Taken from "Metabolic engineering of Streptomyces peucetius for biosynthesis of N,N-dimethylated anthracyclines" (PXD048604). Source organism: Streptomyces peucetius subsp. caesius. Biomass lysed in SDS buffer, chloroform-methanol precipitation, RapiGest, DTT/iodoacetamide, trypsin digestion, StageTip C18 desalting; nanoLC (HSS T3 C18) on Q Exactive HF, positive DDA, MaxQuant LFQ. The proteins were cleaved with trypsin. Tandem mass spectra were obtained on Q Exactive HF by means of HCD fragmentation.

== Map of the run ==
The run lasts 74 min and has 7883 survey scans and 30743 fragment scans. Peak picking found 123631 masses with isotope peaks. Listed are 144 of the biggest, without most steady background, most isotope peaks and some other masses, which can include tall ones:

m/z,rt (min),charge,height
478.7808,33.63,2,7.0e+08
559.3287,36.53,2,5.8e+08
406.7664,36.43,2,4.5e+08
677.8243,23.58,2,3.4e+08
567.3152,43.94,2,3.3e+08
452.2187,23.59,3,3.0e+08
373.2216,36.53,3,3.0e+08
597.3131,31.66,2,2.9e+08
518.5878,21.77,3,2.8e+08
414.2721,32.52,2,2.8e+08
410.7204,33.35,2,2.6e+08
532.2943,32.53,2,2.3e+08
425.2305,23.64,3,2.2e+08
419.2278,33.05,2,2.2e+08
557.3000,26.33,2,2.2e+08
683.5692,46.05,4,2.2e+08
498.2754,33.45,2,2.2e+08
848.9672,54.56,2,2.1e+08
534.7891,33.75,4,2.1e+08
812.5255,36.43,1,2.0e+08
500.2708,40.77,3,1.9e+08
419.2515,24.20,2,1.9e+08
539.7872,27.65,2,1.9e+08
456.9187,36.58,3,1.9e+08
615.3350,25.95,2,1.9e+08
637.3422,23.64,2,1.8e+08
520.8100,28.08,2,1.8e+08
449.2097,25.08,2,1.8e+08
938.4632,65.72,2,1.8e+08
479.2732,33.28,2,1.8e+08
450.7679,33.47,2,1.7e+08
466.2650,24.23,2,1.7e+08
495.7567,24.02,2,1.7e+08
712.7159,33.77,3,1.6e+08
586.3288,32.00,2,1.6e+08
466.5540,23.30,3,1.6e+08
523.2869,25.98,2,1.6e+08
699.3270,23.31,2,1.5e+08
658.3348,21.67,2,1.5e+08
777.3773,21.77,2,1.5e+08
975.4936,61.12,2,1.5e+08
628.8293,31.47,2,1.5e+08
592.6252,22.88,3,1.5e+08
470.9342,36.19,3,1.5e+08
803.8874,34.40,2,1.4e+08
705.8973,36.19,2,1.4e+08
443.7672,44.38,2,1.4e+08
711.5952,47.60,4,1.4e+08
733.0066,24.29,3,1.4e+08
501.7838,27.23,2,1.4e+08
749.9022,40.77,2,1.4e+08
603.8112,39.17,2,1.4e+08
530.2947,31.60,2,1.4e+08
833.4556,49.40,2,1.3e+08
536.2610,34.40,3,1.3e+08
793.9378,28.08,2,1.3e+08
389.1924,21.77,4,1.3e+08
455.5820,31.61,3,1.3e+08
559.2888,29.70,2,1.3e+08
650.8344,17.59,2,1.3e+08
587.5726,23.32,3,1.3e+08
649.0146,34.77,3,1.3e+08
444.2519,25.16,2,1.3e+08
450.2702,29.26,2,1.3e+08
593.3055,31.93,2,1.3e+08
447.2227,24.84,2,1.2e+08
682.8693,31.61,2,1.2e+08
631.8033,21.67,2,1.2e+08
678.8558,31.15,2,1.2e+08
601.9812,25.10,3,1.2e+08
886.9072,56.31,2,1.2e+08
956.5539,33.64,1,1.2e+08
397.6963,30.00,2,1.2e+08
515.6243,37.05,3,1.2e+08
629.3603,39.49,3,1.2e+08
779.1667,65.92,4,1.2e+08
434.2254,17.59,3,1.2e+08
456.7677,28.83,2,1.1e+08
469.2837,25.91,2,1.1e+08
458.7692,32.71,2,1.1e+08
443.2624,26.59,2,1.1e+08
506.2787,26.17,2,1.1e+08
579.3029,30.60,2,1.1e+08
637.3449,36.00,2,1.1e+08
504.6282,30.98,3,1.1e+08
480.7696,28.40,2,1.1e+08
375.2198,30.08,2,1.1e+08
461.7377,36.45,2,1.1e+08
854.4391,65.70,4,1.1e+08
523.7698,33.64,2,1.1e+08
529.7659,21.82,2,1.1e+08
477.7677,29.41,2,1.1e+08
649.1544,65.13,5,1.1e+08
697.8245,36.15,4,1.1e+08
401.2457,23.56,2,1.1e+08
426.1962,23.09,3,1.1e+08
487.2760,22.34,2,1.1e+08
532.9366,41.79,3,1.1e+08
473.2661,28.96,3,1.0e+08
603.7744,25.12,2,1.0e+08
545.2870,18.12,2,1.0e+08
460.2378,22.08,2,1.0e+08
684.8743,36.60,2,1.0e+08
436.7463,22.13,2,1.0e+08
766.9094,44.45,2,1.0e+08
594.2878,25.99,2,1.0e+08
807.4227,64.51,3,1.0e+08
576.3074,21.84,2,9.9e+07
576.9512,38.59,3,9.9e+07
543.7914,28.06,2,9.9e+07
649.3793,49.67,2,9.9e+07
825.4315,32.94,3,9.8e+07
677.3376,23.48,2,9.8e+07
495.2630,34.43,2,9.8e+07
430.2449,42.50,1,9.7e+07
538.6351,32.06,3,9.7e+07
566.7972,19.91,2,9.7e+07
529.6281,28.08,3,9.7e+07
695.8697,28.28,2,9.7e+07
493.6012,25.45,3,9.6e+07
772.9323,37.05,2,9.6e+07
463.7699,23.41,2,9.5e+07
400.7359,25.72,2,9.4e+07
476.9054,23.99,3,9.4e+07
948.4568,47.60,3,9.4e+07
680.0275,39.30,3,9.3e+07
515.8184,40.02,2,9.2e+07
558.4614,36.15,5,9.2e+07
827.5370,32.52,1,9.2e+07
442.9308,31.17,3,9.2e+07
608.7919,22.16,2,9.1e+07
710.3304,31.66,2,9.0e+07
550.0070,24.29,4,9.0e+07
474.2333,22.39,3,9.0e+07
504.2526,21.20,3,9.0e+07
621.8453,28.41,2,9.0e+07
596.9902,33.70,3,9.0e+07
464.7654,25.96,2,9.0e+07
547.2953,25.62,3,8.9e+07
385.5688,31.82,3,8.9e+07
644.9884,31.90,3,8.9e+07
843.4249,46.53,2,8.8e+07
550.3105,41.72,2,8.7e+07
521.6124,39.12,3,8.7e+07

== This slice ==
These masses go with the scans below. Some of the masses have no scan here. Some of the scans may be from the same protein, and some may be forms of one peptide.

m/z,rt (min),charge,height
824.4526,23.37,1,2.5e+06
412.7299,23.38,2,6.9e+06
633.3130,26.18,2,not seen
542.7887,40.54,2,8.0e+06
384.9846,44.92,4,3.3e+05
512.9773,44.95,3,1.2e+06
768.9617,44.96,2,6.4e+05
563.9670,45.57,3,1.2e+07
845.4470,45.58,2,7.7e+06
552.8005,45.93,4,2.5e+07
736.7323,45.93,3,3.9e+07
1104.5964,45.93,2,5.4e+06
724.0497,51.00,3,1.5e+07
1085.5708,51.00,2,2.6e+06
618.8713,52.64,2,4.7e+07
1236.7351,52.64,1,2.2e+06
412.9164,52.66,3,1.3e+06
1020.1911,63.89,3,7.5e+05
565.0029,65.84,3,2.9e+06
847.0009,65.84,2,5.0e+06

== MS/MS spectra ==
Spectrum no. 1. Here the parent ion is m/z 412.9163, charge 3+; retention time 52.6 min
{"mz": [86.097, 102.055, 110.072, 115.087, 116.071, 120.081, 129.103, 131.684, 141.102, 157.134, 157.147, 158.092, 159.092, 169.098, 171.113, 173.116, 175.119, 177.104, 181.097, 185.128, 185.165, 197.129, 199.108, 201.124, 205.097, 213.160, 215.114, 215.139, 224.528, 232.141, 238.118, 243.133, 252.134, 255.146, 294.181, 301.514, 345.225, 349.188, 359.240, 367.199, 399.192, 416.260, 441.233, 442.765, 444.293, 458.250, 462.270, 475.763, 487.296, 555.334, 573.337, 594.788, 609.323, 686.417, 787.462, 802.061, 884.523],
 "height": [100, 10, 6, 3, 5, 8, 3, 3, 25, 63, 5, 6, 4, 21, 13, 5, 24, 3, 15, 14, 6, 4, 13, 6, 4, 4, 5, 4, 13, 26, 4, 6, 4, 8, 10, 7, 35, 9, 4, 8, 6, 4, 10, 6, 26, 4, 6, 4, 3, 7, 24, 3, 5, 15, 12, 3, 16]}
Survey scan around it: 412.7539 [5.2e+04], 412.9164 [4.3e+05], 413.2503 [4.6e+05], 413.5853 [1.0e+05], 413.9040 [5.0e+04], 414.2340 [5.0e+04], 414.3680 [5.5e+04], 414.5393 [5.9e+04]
Matches: {"ALPAPTLEVLGR": 0.99}
Matched peaks: 175.119 y1 | 232.141 y2 | 345.225 y3 | 173.116 y3^2+ | 444.293 y4 | 573.337 y5 | 686.417 y6 | 787.462 y7 | 884.523 y8 | 442.765 y8^2+ | 185.128 b2 | 158.092 y1-17 | 215.114 y2-17 | 157.134 a2 | 141.102 int PA-28 | 169.098 int PA | 171.113 int LG | 181.097 int PT-18 | 185.165 int VL-28 | 197.129 int TL-18 | 199.108 int PT | 213.160 int VL | 215.139 int TL | 243.133 int LE | 367.199 int PAPT | 441.233 int PTLE | 609.323 int PAPTLE | 86.097 imm L/I | 102.055 imm E

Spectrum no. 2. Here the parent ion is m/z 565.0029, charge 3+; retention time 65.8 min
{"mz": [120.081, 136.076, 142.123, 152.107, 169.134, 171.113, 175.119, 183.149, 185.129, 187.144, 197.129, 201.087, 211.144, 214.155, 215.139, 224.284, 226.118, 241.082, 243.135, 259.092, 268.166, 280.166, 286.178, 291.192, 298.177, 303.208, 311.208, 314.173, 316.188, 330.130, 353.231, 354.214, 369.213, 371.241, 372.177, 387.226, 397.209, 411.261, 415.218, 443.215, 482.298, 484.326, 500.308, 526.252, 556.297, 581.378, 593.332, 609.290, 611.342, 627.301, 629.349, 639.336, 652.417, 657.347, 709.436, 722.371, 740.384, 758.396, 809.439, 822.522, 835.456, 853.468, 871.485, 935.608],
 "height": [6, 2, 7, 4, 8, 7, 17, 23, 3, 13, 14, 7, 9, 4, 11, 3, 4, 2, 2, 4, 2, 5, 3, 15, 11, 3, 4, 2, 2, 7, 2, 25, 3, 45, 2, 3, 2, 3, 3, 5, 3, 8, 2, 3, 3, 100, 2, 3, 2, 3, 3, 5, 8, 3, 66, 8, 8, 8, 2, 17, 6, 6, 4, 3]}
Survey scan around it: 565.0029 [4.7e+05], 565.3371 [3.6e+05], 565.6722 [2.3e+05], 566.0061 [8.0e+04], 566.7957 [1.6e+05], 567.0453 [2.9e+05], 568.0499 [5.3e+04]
Matches: {"LTTLAEELLGAPLPVR": 0.99}
Matched peaks: 175.119 y1 | 371.241 y3 | 484.326 y4 | 581.378 y5 | 291.192 y5^2+ | 652.417 y6 | 709.436 y7 | 822.522 y8 | 935.608 y9 | 215.139 b2 | 316.188 b3 | 500.308 b5 | 629.349 b6 | 758.396 b7 | 871.485 b8 | 353.231 y3-18 | 354.214 y3-17 | 197.129 b2-18 | 298.177 b3-18 | 411.261 b4-18 | 482.298 b5-18 | 611.342 b6-18 | 740.384 b7-18 | 853.468 b8-18 | 187.144 a2 | 171.113 int LG | 183.149 int PL-28 | 185.129 int LA | 201.087 int AE | 211.144 int PL | 226.118 int GAP | 241.082 int EE-18 | 243.135 int EL | 259.092 int EE | 268.166 int TLA-18 | 286.178 int TLA | 314.173 int LAE | 330.130 int AEE | 372.177 int EEL | 387.226 int TTLA | 415.218 int TLAE | 443.215 int LAEE

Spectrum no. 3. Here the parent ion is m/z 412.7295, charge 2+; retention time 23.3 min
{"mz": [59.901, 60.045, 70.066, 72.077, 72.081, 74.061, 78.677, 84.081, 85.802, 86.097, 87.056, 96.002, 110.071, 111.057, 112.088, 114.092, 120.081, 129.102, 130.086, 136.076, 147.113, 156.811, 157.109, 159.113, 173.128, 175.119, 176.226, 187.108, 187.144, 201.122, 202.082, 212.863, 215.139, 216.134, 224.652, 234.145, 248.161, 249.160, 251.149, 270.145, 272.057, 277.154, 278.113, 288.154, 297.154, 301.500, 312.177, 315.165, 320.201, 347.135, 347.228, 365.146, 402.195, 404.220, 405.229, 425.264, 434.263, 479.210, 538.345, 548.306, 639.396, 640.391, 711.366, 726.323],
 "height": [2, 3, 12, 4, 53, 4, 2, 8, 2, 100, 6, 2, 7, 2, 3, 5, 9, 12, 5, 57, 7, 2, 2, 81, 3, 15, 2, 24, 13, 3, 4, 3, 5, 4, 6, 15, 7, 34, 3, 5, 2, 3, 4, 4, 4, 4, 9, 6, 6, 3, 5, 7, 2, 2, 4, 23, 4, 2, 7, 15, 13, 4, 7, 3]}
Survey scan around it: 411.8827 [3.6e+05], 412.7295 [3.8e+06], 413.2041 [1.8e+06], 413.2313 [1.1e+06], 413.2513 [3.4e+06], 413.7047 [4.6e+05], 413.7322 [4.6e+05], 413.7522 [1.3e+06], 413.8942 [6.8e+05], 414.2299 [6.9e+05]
Matches: {"LYNSLSK": 0.99}
Matched peaks: 147.113 y1 | 234.145 y2 | 347.228 y3 | 434.263 y4 | 548.306 y5 | 711.366 y6 | 277.154 b2 | 129.102 y1-18 | 130.086 y1-17 | 216.134 y2-18 | 249.160 a2 | 404.220 precursor-17^2+ | 270.145 int SLS-18 | 288.154 int SLS | 297.154 int NSL-18 | 315.165 int NSL | 347.135 int YNS-18 | 365.146 int YNS | 402.195 int NSLS | 60.045 imm S | 84.081 imm K-17 | 86.097 imm L/I | 87.056 imm N | 136.076 imm Y

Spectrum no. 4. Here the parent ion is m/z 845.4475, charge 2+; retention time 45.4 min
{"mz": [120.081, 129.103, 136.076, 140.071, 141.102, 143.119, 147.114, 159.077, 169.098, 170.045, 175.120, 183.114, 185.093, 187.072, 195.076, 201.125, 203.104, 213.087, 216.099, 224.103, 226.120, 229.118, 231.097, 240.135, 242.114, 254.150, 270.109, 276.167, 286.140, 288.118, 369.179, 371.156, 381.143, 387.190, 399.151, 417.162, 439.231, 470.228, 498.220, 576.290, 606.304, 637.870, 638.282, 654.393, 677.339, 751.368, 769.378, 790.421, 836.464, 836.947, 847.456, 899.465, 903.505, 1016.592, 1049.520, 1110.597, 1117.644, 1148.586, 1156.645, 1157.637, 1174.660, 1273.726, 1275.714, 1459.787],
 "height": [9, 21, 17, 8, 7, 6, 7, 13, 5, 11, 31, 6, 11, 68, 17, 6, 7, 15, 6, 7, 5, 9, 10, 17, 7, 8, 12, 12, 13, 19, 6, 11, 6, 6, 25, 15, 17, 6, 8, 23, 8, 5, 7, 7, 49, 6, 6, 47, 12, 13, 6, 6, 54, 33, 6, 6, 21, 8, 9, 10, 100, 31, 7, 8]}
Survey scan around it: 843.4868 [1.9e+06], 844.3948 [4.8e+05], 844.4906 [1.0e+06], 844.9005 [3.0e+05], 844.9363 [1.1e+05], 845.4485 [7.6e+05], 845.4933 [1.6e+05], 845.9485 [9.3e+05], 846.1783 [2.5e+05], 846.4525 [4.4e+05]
Matches: {"ETGEVGTLLITHYTR": 0.99}
Matched peaks: 175.120 y1 | 276.167 y2 | 439.231 y3 | 576.290 y4 | 677.339 y5 | 790.421 y6 | 903.505 y7 | 1016.592 y8 | 1117.644 y9 | 1174.660 y10 | 1273.726 y11 | 1459.787 y13 | 231.097 b2 | 288.118 b3 | 417.162 b4 | 1156.645 y10-18 | 1157.637 y10-17 | 213.087 b2-18 | 270.109 b3-18 | 399.151 b4-18 | 498.220 b5-18 | 769.378 b8-18 | 203.104 a2 | 159.077 int TG | 187.072 int GE | 201.125 int EV-28 | 229.118 int EV | 286.140 int GEV | 387.190 int TGEV | 136.076 imm Y

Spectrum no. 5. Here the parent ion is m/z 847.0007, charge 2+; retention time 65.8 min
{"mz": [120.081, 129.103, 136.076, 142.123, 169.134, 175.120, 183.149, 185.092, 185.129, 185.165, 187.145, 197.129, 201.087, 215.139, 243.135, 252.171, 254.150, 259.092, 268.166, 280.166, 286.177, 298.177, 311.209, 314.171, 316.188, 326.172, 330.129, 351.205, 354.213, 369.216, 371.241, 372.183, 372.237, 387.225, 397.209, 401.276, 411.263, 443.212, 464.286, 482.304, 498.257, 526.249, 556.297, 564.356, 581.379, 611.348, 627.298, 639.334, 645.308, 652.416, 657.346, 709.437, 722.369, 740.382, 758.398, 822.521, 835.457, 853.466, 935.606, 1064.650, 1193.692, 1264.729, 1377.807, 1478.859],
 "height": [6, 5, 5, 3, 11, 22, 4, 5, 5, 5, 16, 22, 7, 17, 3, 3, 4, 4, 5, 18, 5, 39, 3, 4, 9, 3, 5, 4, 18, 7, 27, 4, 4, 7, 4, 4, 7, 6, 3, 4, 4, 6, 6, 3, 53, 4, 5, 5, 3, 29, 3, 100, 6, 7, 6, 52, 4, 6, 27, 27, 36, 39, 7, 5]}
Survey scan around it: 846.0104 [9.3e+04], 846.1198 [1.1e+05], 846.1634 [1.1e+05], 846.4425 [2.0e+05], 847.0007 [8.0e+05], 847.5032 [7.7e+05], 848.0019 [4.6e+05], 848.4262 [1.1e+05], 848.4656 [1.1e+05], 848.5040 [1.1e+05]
Same neutral mass as scan 2, in a different charge state and at about the same time. Recurring here: scan 2's b7, y1, y3, y5, y6, y7, y8 and y9.
Matches: {"LTTLAEELLGAPLPVR": 0.99}
Matched peaks: 175.120 y1 | 371.241 y3 | 581.379 y5 | 652.416 y6 | 709.437 y7 | 822.521 y8 | 935.606 y9 | 1064.650 y10 | 1193.692 y11 | 1264.729 y12 | 1377.807 y13 | 1478.859 y14 | 215.139 b2 | 316.188 b3 | 758.398 b7 | 354.213 y3-17 | 564.356 y5-17 | 197.129 b2-18 | 298.177 b3-18 | 411.263 b4-18 | 482.304 b5-18 | 611.348 b6-18 | 740.382 b7-18 | 853.466 b8-18 | 187.145 a2 | 185.129 int LA | 201.087 int AE | 243.135 int EL | 259.092 int EE | 268.166 int TLA-18 | 286.177 int TLA | 314.171 int LAE | 330.129 int AEE | 387.225 int TTLA | 443.212 int LAEE

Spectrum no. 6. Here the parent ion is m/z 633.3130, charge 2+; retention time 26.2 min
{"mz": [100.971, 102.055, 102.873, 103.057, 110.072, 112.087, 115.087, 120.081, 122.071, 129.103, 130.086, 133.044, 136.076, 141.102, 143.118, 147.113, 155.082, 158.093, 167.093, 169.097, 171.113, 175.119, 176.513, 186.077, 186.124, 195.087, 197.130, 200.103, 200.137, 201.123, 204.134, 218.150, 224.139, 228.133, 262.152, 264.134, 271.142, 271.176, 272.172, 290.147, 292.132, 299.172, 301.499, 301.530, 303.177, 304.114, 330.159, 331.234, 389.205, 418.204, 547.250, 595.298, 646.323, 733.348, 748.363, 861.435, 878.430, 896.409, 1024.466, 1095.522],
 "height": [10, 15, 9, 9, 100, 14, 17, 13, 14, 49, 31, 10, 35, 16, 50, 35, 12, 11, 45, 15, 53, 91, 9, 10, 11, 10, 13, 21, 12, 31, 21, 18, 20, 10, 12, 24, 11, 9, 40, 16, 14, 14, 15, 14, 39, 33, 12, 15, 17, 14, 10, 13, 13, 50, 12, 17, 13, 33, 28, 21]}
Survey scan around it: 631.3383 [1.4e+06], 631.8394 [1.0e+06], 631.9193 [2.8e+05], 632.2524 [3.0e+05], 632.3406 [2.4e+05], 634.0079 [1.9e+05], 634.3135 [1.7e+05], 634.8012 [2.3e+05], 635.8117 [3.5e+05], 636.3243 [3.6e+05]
Matches: {"VAAGAYSVEDGAR": 0.99}
Matched peaks: 175.119 y1 | 303.177 y3 | 418.204 y4 | 547.250 y5 | 646.323 y6 | 733.348 y7 | 896.409 y8 | 1024.466 y10 | 171.113 b2 | 299.172 b4 | 158.093 y1-17 | 224.139 b3-18 | 143.118 a2 | 271.176 a4 | 200.103 int AAG | 271.142 int AAGA | 292.132 int GAY | 102.055 imm E | 112.087 imm R-17 | 136.076 imm Y

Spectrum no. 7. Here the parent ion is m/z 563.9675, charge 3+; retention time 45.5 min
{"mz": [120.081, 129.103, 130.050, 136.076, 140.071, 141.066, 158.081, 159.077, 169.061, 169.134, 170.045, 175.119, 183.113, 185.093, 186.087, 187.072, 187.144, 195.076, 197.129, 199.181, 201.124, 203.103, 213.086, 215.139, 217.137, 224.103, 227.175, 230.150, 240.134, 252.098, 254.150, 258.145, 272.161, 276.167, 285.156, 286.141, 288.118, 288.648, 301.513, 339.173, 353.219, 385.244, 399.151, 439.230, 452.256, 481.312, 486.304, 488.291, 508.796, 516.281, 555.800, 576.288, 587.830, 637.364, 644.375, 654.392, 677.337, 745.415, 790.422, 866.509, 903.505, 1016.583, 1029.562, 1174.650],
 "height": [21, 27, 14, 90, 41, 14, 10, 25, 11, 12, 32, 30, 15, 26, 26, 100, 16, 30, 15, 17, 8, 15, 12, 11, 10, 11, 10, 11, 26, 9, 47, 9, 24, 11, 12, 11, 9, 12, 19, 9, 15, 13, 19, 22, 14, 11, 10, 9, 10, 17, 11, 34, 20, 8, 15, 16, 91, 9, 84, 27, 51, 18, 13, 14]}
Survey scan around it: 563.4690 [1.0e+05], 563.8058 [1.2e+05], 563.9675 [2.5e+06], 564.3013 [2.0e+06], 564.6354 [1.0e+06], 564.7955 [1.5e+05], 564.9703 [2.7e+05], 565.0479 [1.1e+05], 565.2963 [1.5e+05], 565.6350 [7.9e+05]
The same neutral mass as scan 4, at another charge and at about the same time. Shared peaks include scan 4's y2, y3, y4, y5, y6, y7, y8 and y10.
Matches: {"ETGEVGTLLITHYTR": 0.99}
Matched peaks: 175.119 y1 | 276.167 y2 | 439.230 y3 | 576.288 y4 | 288.648 y4^2+ | 677.337 y5 | 339.173 y5^2+ | 790.422 y6 | 903.505 y7 | 452.256 y7^2+ | 1016.583 y8 | 508.796 y8^2+ | 1174.650 y10 | 587.830 y10^2+ | 637.364 y11^2+ | 288.118 b3 | 213.086 b2-18 | 399.151 b4-18 | 203.103 a2 | 141.066 int TG-18 | 159.077 int TG | 169.061 int GE-18 | 187.072 int GE | 187.144 int TL-28 | 197.129 int TL-18 | 199.181 int LL-28 | 215.139 int TL | 227.175 int LL | 240.134 int VGT-18 | 254.150 int GTL-18 | 258.145 int VGT | 272.161 int GTL | 286.141 int GEV | 385.244 int GTLL | 136.076 imm Y

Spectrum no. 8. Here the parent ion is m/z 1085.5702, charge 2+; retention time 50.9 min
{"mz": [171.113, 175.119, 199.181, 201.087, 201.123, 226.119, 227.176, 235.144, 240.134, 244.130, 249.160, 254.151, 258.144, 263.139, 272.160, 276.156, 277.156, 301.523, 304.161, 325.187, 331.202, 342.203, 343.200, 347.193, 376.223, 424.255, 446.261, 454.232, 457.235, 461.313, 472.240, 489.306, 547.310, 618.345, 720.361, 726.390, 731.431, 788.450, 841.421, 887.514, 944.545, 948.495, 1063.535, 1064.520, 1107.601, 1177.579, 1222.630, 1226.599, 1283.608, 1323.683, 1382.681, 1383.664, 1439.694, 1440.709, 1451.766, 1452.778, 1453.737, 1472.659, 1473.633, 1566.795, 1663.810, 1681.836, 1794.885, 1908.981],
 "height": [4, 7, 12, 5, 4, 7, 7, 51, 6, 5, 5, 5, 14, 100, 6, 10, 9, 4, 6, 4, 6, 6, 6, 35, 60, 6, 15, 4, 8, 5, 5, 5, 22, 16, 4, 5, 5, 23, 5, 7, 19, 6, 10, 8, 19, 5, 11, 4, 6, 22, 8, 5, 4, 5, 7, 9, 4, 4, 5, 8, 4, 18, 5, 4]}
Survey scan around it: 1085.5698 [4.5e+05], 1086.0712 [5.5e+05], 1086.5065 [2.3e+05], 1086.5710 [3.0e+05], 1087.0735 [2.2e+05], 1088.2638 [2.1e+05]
Matches: {"VYLIDDKTDYGVGLATVAEK": 0.99}
Matched peaks: 276.156 y2 | 347.193 y3 | 446.261 y4 | 547.310 y5 | 618.345 y6 | 731.431 y7 | 788.450 y8 | 887.514 y9 | 944.545 y10 | 1107.601 y11 | 1222.630 y12 | 1323.683 y13 | 1451.766 y14 | 726.390 y14^2+ | 1566.795 y15 | 1681.836 y16 | 841.421 y16^2+ | 1794.885 y17 | 263.139 b2 | 376.223 b3 | 489.306 b4 | 948.495 b8 | 1063.535 b9 | 1226.599 b10 | 1283.608 b11 | 1382.681 b12 | 1439.694 b13 | 720.361 b13^2+ | 258.144 y2-18 | 1663.810 y16-18 | 235.144 a2 | 461.313 a4 | 171.113 int GL | 199.181 int LI-28 | 201.087 int AE | 201.123 int TV | 227.176 int LI | 244.130 int DK | 249.160 int YL-28 | 254.151 int ATV-18 | 272.160 int ATV | 277.156 int YL | 342.203 int LID | 343.200 int GLAT | 472.240 int IDDK | 1440.709 b13 isotope | 1452.778 y14 isotope

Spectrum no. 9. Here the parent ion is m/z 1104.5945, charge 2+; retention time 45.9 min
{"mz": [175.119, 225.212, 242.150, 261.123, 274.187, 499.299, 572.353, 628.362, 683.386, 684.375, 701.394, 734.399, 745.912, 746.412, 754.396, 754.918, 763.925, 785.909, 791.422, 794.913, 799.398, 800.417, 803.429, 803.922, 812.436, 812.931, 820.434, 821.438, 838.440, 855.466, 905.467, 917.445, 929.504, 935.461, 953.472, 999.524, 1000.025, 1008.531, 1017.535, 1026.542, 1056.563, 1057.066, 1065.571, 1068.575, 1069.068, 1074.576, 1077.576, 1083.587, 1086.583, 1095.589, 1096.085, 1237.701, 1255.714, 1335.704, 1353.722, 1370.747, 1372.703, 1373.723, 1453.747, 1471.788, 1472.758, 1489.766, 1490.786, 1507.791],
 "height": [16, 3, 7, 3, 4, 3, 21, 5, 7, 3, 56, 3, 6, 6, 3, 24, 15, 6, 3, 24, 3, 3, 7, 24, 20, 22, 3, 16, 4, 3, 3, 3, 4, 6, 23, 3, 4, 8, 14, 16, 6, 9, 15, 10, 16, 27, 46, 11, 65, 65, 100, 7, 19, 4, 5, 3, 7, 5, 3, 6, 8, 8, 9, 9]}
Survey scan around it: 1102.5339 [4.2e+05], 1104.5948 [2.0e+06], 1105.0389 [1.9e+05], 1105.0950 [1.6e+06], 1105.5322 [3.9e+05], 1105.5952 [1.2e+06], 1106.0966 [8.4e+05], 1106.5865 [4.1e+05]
Matches: {"LQLPDDRDGLRLDEGQIVR": 0.99}
Matched peaks: 175.119 y1 | 274.187 y2 | 572.353 y5 | 701.394 y6 | 929.504 y8 | 1255.714 y11 | 628.362 y11^2+ | 1370.747 y12 | 763.925 y13^2+ | 821.438 y14^2+ | 242.150 b2 | 838.440 b7 | 953.472 b8 | 1507.791 b13 | 754.396 b13^2+ | 1017.535 b18^2+ | 683.386 y6-18 | 684.375 y6-17 | 799.398 y7-17 | 1068.575 y9-17 | 1237.701 y11-18 | 1353.722 y12-17 | 754.918 y13-18^2+ | 812.436 y14-18^2+ | 812.931 y14-17^2+ | 820.434 b7-18 | 935.461 b8-18 | 1489.766 b13-18 | 1008.531 b18-18^2+ | 1095.589 precursor-18^2+ | 1096.085 precursor-17^2+

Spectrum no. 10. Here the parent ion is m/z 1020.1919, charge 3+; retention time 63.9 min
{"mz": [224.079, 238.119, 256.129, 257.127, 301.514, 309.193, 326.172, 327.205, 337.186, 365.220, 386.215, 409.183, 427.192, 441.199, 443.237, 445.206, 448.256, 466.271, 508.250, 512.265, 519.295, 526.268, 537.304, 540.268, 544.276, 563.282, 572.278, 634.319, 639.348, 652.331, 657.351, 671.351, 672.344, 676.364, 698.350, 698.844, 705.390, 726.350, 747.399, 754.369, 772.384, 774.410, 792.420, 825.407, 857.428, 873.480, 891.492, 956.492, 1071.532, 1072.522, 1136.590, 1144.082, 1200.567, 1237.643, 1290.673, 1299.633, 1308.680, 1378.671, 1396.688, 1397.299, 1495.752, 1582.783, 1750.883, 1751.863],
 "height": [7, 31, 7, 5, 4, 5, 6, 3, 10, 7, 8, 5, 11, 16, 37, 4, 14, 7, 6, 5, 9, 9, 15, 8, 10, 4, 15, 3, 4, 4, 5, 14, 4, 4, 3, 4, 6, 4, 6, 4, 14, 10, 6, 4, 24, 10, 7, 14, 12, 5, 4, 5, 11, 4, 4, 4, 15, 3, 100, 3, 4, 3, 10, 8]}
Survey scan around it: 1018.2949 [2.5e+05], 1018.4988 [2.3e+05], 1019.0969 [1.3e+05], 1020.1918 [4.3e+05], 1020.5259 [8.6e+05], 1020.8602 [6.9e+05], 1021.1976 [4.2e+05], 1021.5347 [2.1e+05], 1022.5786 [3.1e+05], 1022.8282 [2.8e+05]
Matches: {"STAGGAVLDPPGLTAPASVPVEDVWVEGPGGR": 0.99}
Matched peaks: 386.215 y4 | 443.237 y5 | 572.278 y6 | 671.351 y7 | 857.428 y8 | 956.492 y9 | 1071.532 y10 | 1200.567 y11 | 1299.633 y12 | 1396.688 y13 | 698.844 y13^2+ | 1495.752 y14 | 1582.783 y15 | 1750.883 y17 | 1144.082 y23^2+ | 445.206 b6 | 544.276 b7 | 657.351 b8 | 772.384 b9 | 1136.590 b13 | 1237.643 b14 | 1308.680 b15 | 1378.671 y13-18 | 427.192 b6-18 | 526.268 b7-18 | 639.348 b8-18 | 754.369 b9-18 | 1290.673 b15-18 | 238.119 int PAS-18 | 256.129 int PAS | 257.127 int AGGA | 326.172 int LDP | 365.220 int PPGL | 441.199 int PVED | 537.304 int PPGLTA | 540.268 int PVEDV | 726.350 int PVEDVW

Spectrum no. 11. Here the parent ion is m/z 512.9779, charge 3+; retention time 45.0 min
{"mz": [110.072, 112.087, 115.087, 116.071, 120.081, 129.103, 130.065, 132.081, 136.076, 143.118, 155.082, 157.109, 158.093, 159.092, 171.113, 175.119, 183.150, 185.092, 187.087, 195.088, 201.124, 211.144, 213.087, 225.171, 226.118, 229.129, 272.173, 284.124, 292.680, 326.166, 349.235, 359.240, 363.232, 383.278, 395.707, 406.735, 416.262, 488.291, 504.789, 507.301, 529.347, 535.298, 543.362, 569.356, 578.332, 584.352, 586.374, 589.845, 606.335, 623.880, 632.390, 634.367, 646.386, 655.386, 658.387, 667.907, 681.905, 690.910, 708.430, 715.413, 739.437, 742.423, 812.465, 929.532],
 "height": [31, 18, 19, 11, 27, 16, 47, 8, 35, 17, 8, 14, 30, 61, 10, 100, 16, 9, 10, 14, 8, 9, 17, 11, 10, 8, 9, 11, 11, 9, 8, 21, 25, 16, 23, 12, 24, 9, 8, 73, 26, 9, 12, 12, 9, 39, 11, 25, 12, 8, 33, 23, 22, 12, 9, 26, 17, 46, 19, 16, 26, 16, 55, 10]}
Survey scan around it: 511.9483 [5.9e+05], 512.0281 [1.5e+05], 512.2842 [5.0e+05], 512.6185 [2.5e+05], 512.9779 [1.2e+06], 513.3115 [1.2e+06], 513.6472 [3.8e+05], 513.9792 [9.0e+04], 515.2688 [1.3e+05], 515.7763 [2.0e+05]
Matches: {"RLLWRPGELGLAR": 0.99}
Matched peaks: 175.119 y1 | 359.240 y3 | 416.262 y4 | 529.347 y5 | 658.387 y6 | 715.413 y7 | 812.465 y8 | 406.735 y8^2+ | 634.367 y11^2+ | 690.910 y12^2+ | 383.278 b3 | 569.356 b4 | 363.232 b5^2+ | 504.789 b8^2+ | 589.845 b10^2+ | 646.386 b11^2+ | 681.905 b12^2+ | 157.109 y1-18 | 158.093 y1-17 | 229.129 y2-17 | 708.430 b5-17 | 507.301 precursor-17^3+ | 143.118 int LG-28 | 155.082 int PG | 171.113 int LG | 284.124 int PGE | 112.087 imm R-17 | 159.092 imm W
Likely co-fragmented peptide: GHLGGLAWSAPQAIR, 3+, precursor 511.95. Ions: 195.088 b2 | 535.298 b6 | 584.352 y5 | 606.335 b7 | 655.386 y6 | 742.423 y7

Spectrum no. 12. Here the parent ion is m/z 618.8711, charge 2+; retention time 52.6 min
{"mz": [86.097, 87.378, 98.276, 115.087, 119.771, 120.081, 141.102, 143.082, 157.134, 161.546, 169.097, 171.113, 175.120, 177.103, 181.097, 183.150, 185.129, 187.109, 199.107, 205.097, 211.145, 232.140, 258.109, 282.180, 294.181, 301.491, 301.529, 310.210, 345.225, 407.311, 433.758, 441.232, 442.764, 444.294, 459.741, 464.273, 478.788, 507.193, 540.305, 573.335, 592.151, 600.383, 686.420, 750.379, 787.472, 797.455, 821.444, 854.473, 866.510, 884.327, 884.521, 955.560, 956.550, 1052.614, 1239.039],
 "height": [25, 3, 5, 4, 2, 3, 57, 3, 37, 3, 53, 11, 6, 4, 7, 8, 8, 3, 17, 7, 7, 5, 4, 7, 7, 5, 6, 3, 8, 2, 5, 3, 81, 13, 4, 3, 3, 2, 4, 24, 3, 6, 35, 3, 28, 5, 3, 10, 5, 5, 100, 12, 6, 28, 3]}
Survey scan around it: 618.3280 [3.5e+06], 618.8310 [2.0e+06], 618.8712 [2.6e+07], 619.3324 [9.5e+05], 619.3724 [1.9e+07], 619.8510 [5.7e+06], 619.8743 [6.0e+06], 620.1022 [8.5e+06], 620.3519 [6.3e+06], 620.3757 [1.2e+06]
The same neutral mass as scan 1, in a different charge state and at about the same time. Recurring here: that scan's y2, y3, y4, y5, y6, y7, y8 and y8^2+.
Matches: {"ALPAPTLEVLGR": 0.99}
Matched peaks: 175.120 y1 | 232.140 y2 | 345.225 y3 | 444.294 y4 | 573.335 y5 | 686.420 y6 | 787.472 y7 | 884.521 y8 | 442.764 y8^2+ | 955.560 y9 | 1052.614 y10 | 185.129 b2 | 282.180 b3 | 866.510 y8-18 | 433.758 y8-18^2+ | 157.134 a2 | 141.102 int PA-28 | 169.097 int PA | 171.113 int LG | 181.097 int PT-18 | 183.150 int LP-28 | 199.107 int PT | 211.145 int LP | 441.232 int PTLE | 540.305 int PTLEV | 86.097 imm L/I

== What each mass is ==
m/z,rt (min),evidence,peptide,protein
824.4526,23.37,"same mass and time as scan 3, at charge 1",LYNSLSK,-
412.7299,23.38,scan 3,LYNSLSK,-
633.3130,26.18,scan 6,VAAGAYSVEDGAR,-
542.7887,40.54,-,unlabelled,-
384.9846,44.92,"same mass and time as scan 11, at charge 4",RLLWRPGELGLAR,Cyclopropane-fatty-acyl-phospholipid synthase family protein (A0ABY6I692)
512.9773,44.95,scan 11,RLLWRPGELGLAR,Cyclopropane-fatty-acyl-phospholipid synthase family protein (A0ABY6I692)
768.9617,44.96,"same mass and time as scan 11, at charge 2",RLLWRPGELGLAR,Cyclopropane-fatty-acyl-phospholipid synthase family protein (A0ABY6I692)
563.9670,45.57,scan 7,ETGEVGTLLITHYTR,-
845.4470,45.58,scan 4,ETGEVGTLLITHYTR,-
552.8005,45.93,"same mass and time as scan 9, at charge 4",LQLPDDRDGLRLDEGQIVR,-
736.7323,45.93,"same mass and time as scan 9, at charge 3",LQLPDDRDGLRLDEGQIVR,-
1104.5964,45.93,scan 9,LQLPDDRDGLRLDEGQIVR,-
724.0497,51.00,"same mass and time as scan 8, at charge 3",VYLIDDKTDYGVGLATVAEK,-
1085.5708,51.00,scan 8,VYLIDDKTDYGVGLATVAEK,-
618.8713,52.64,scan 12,ALPAPTLEVLGR,-
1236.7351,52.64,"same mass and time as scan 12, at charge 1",ALPAPTLEVLGR,-
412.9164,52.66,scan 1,ALPAPTLEVLGR,-
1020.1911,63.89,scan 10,STAGGAVLDPPGLTAPASVPVEDVWVEGPGGR,-
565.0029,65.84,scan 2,LTTLAEELLGAPLPVR,Cyclopropane-fatty-acyl-phospholipid synthase family protein (A0ABY6I692)
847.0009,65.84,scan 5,LTTLAEELLGAPLPVR,Cyclopropane-fatty-acyl-phospholipid synthase family protein (A0ABY6I692)

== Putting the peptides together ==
- Scans 2, 5 and 11: 2 peptides of Cyclopropane-fatty-acyl-phospholipid synthase family protein (OGH68_14205, A0ABY6I692). These scans cover residues 8-23 and 50-62 of its 429 residues.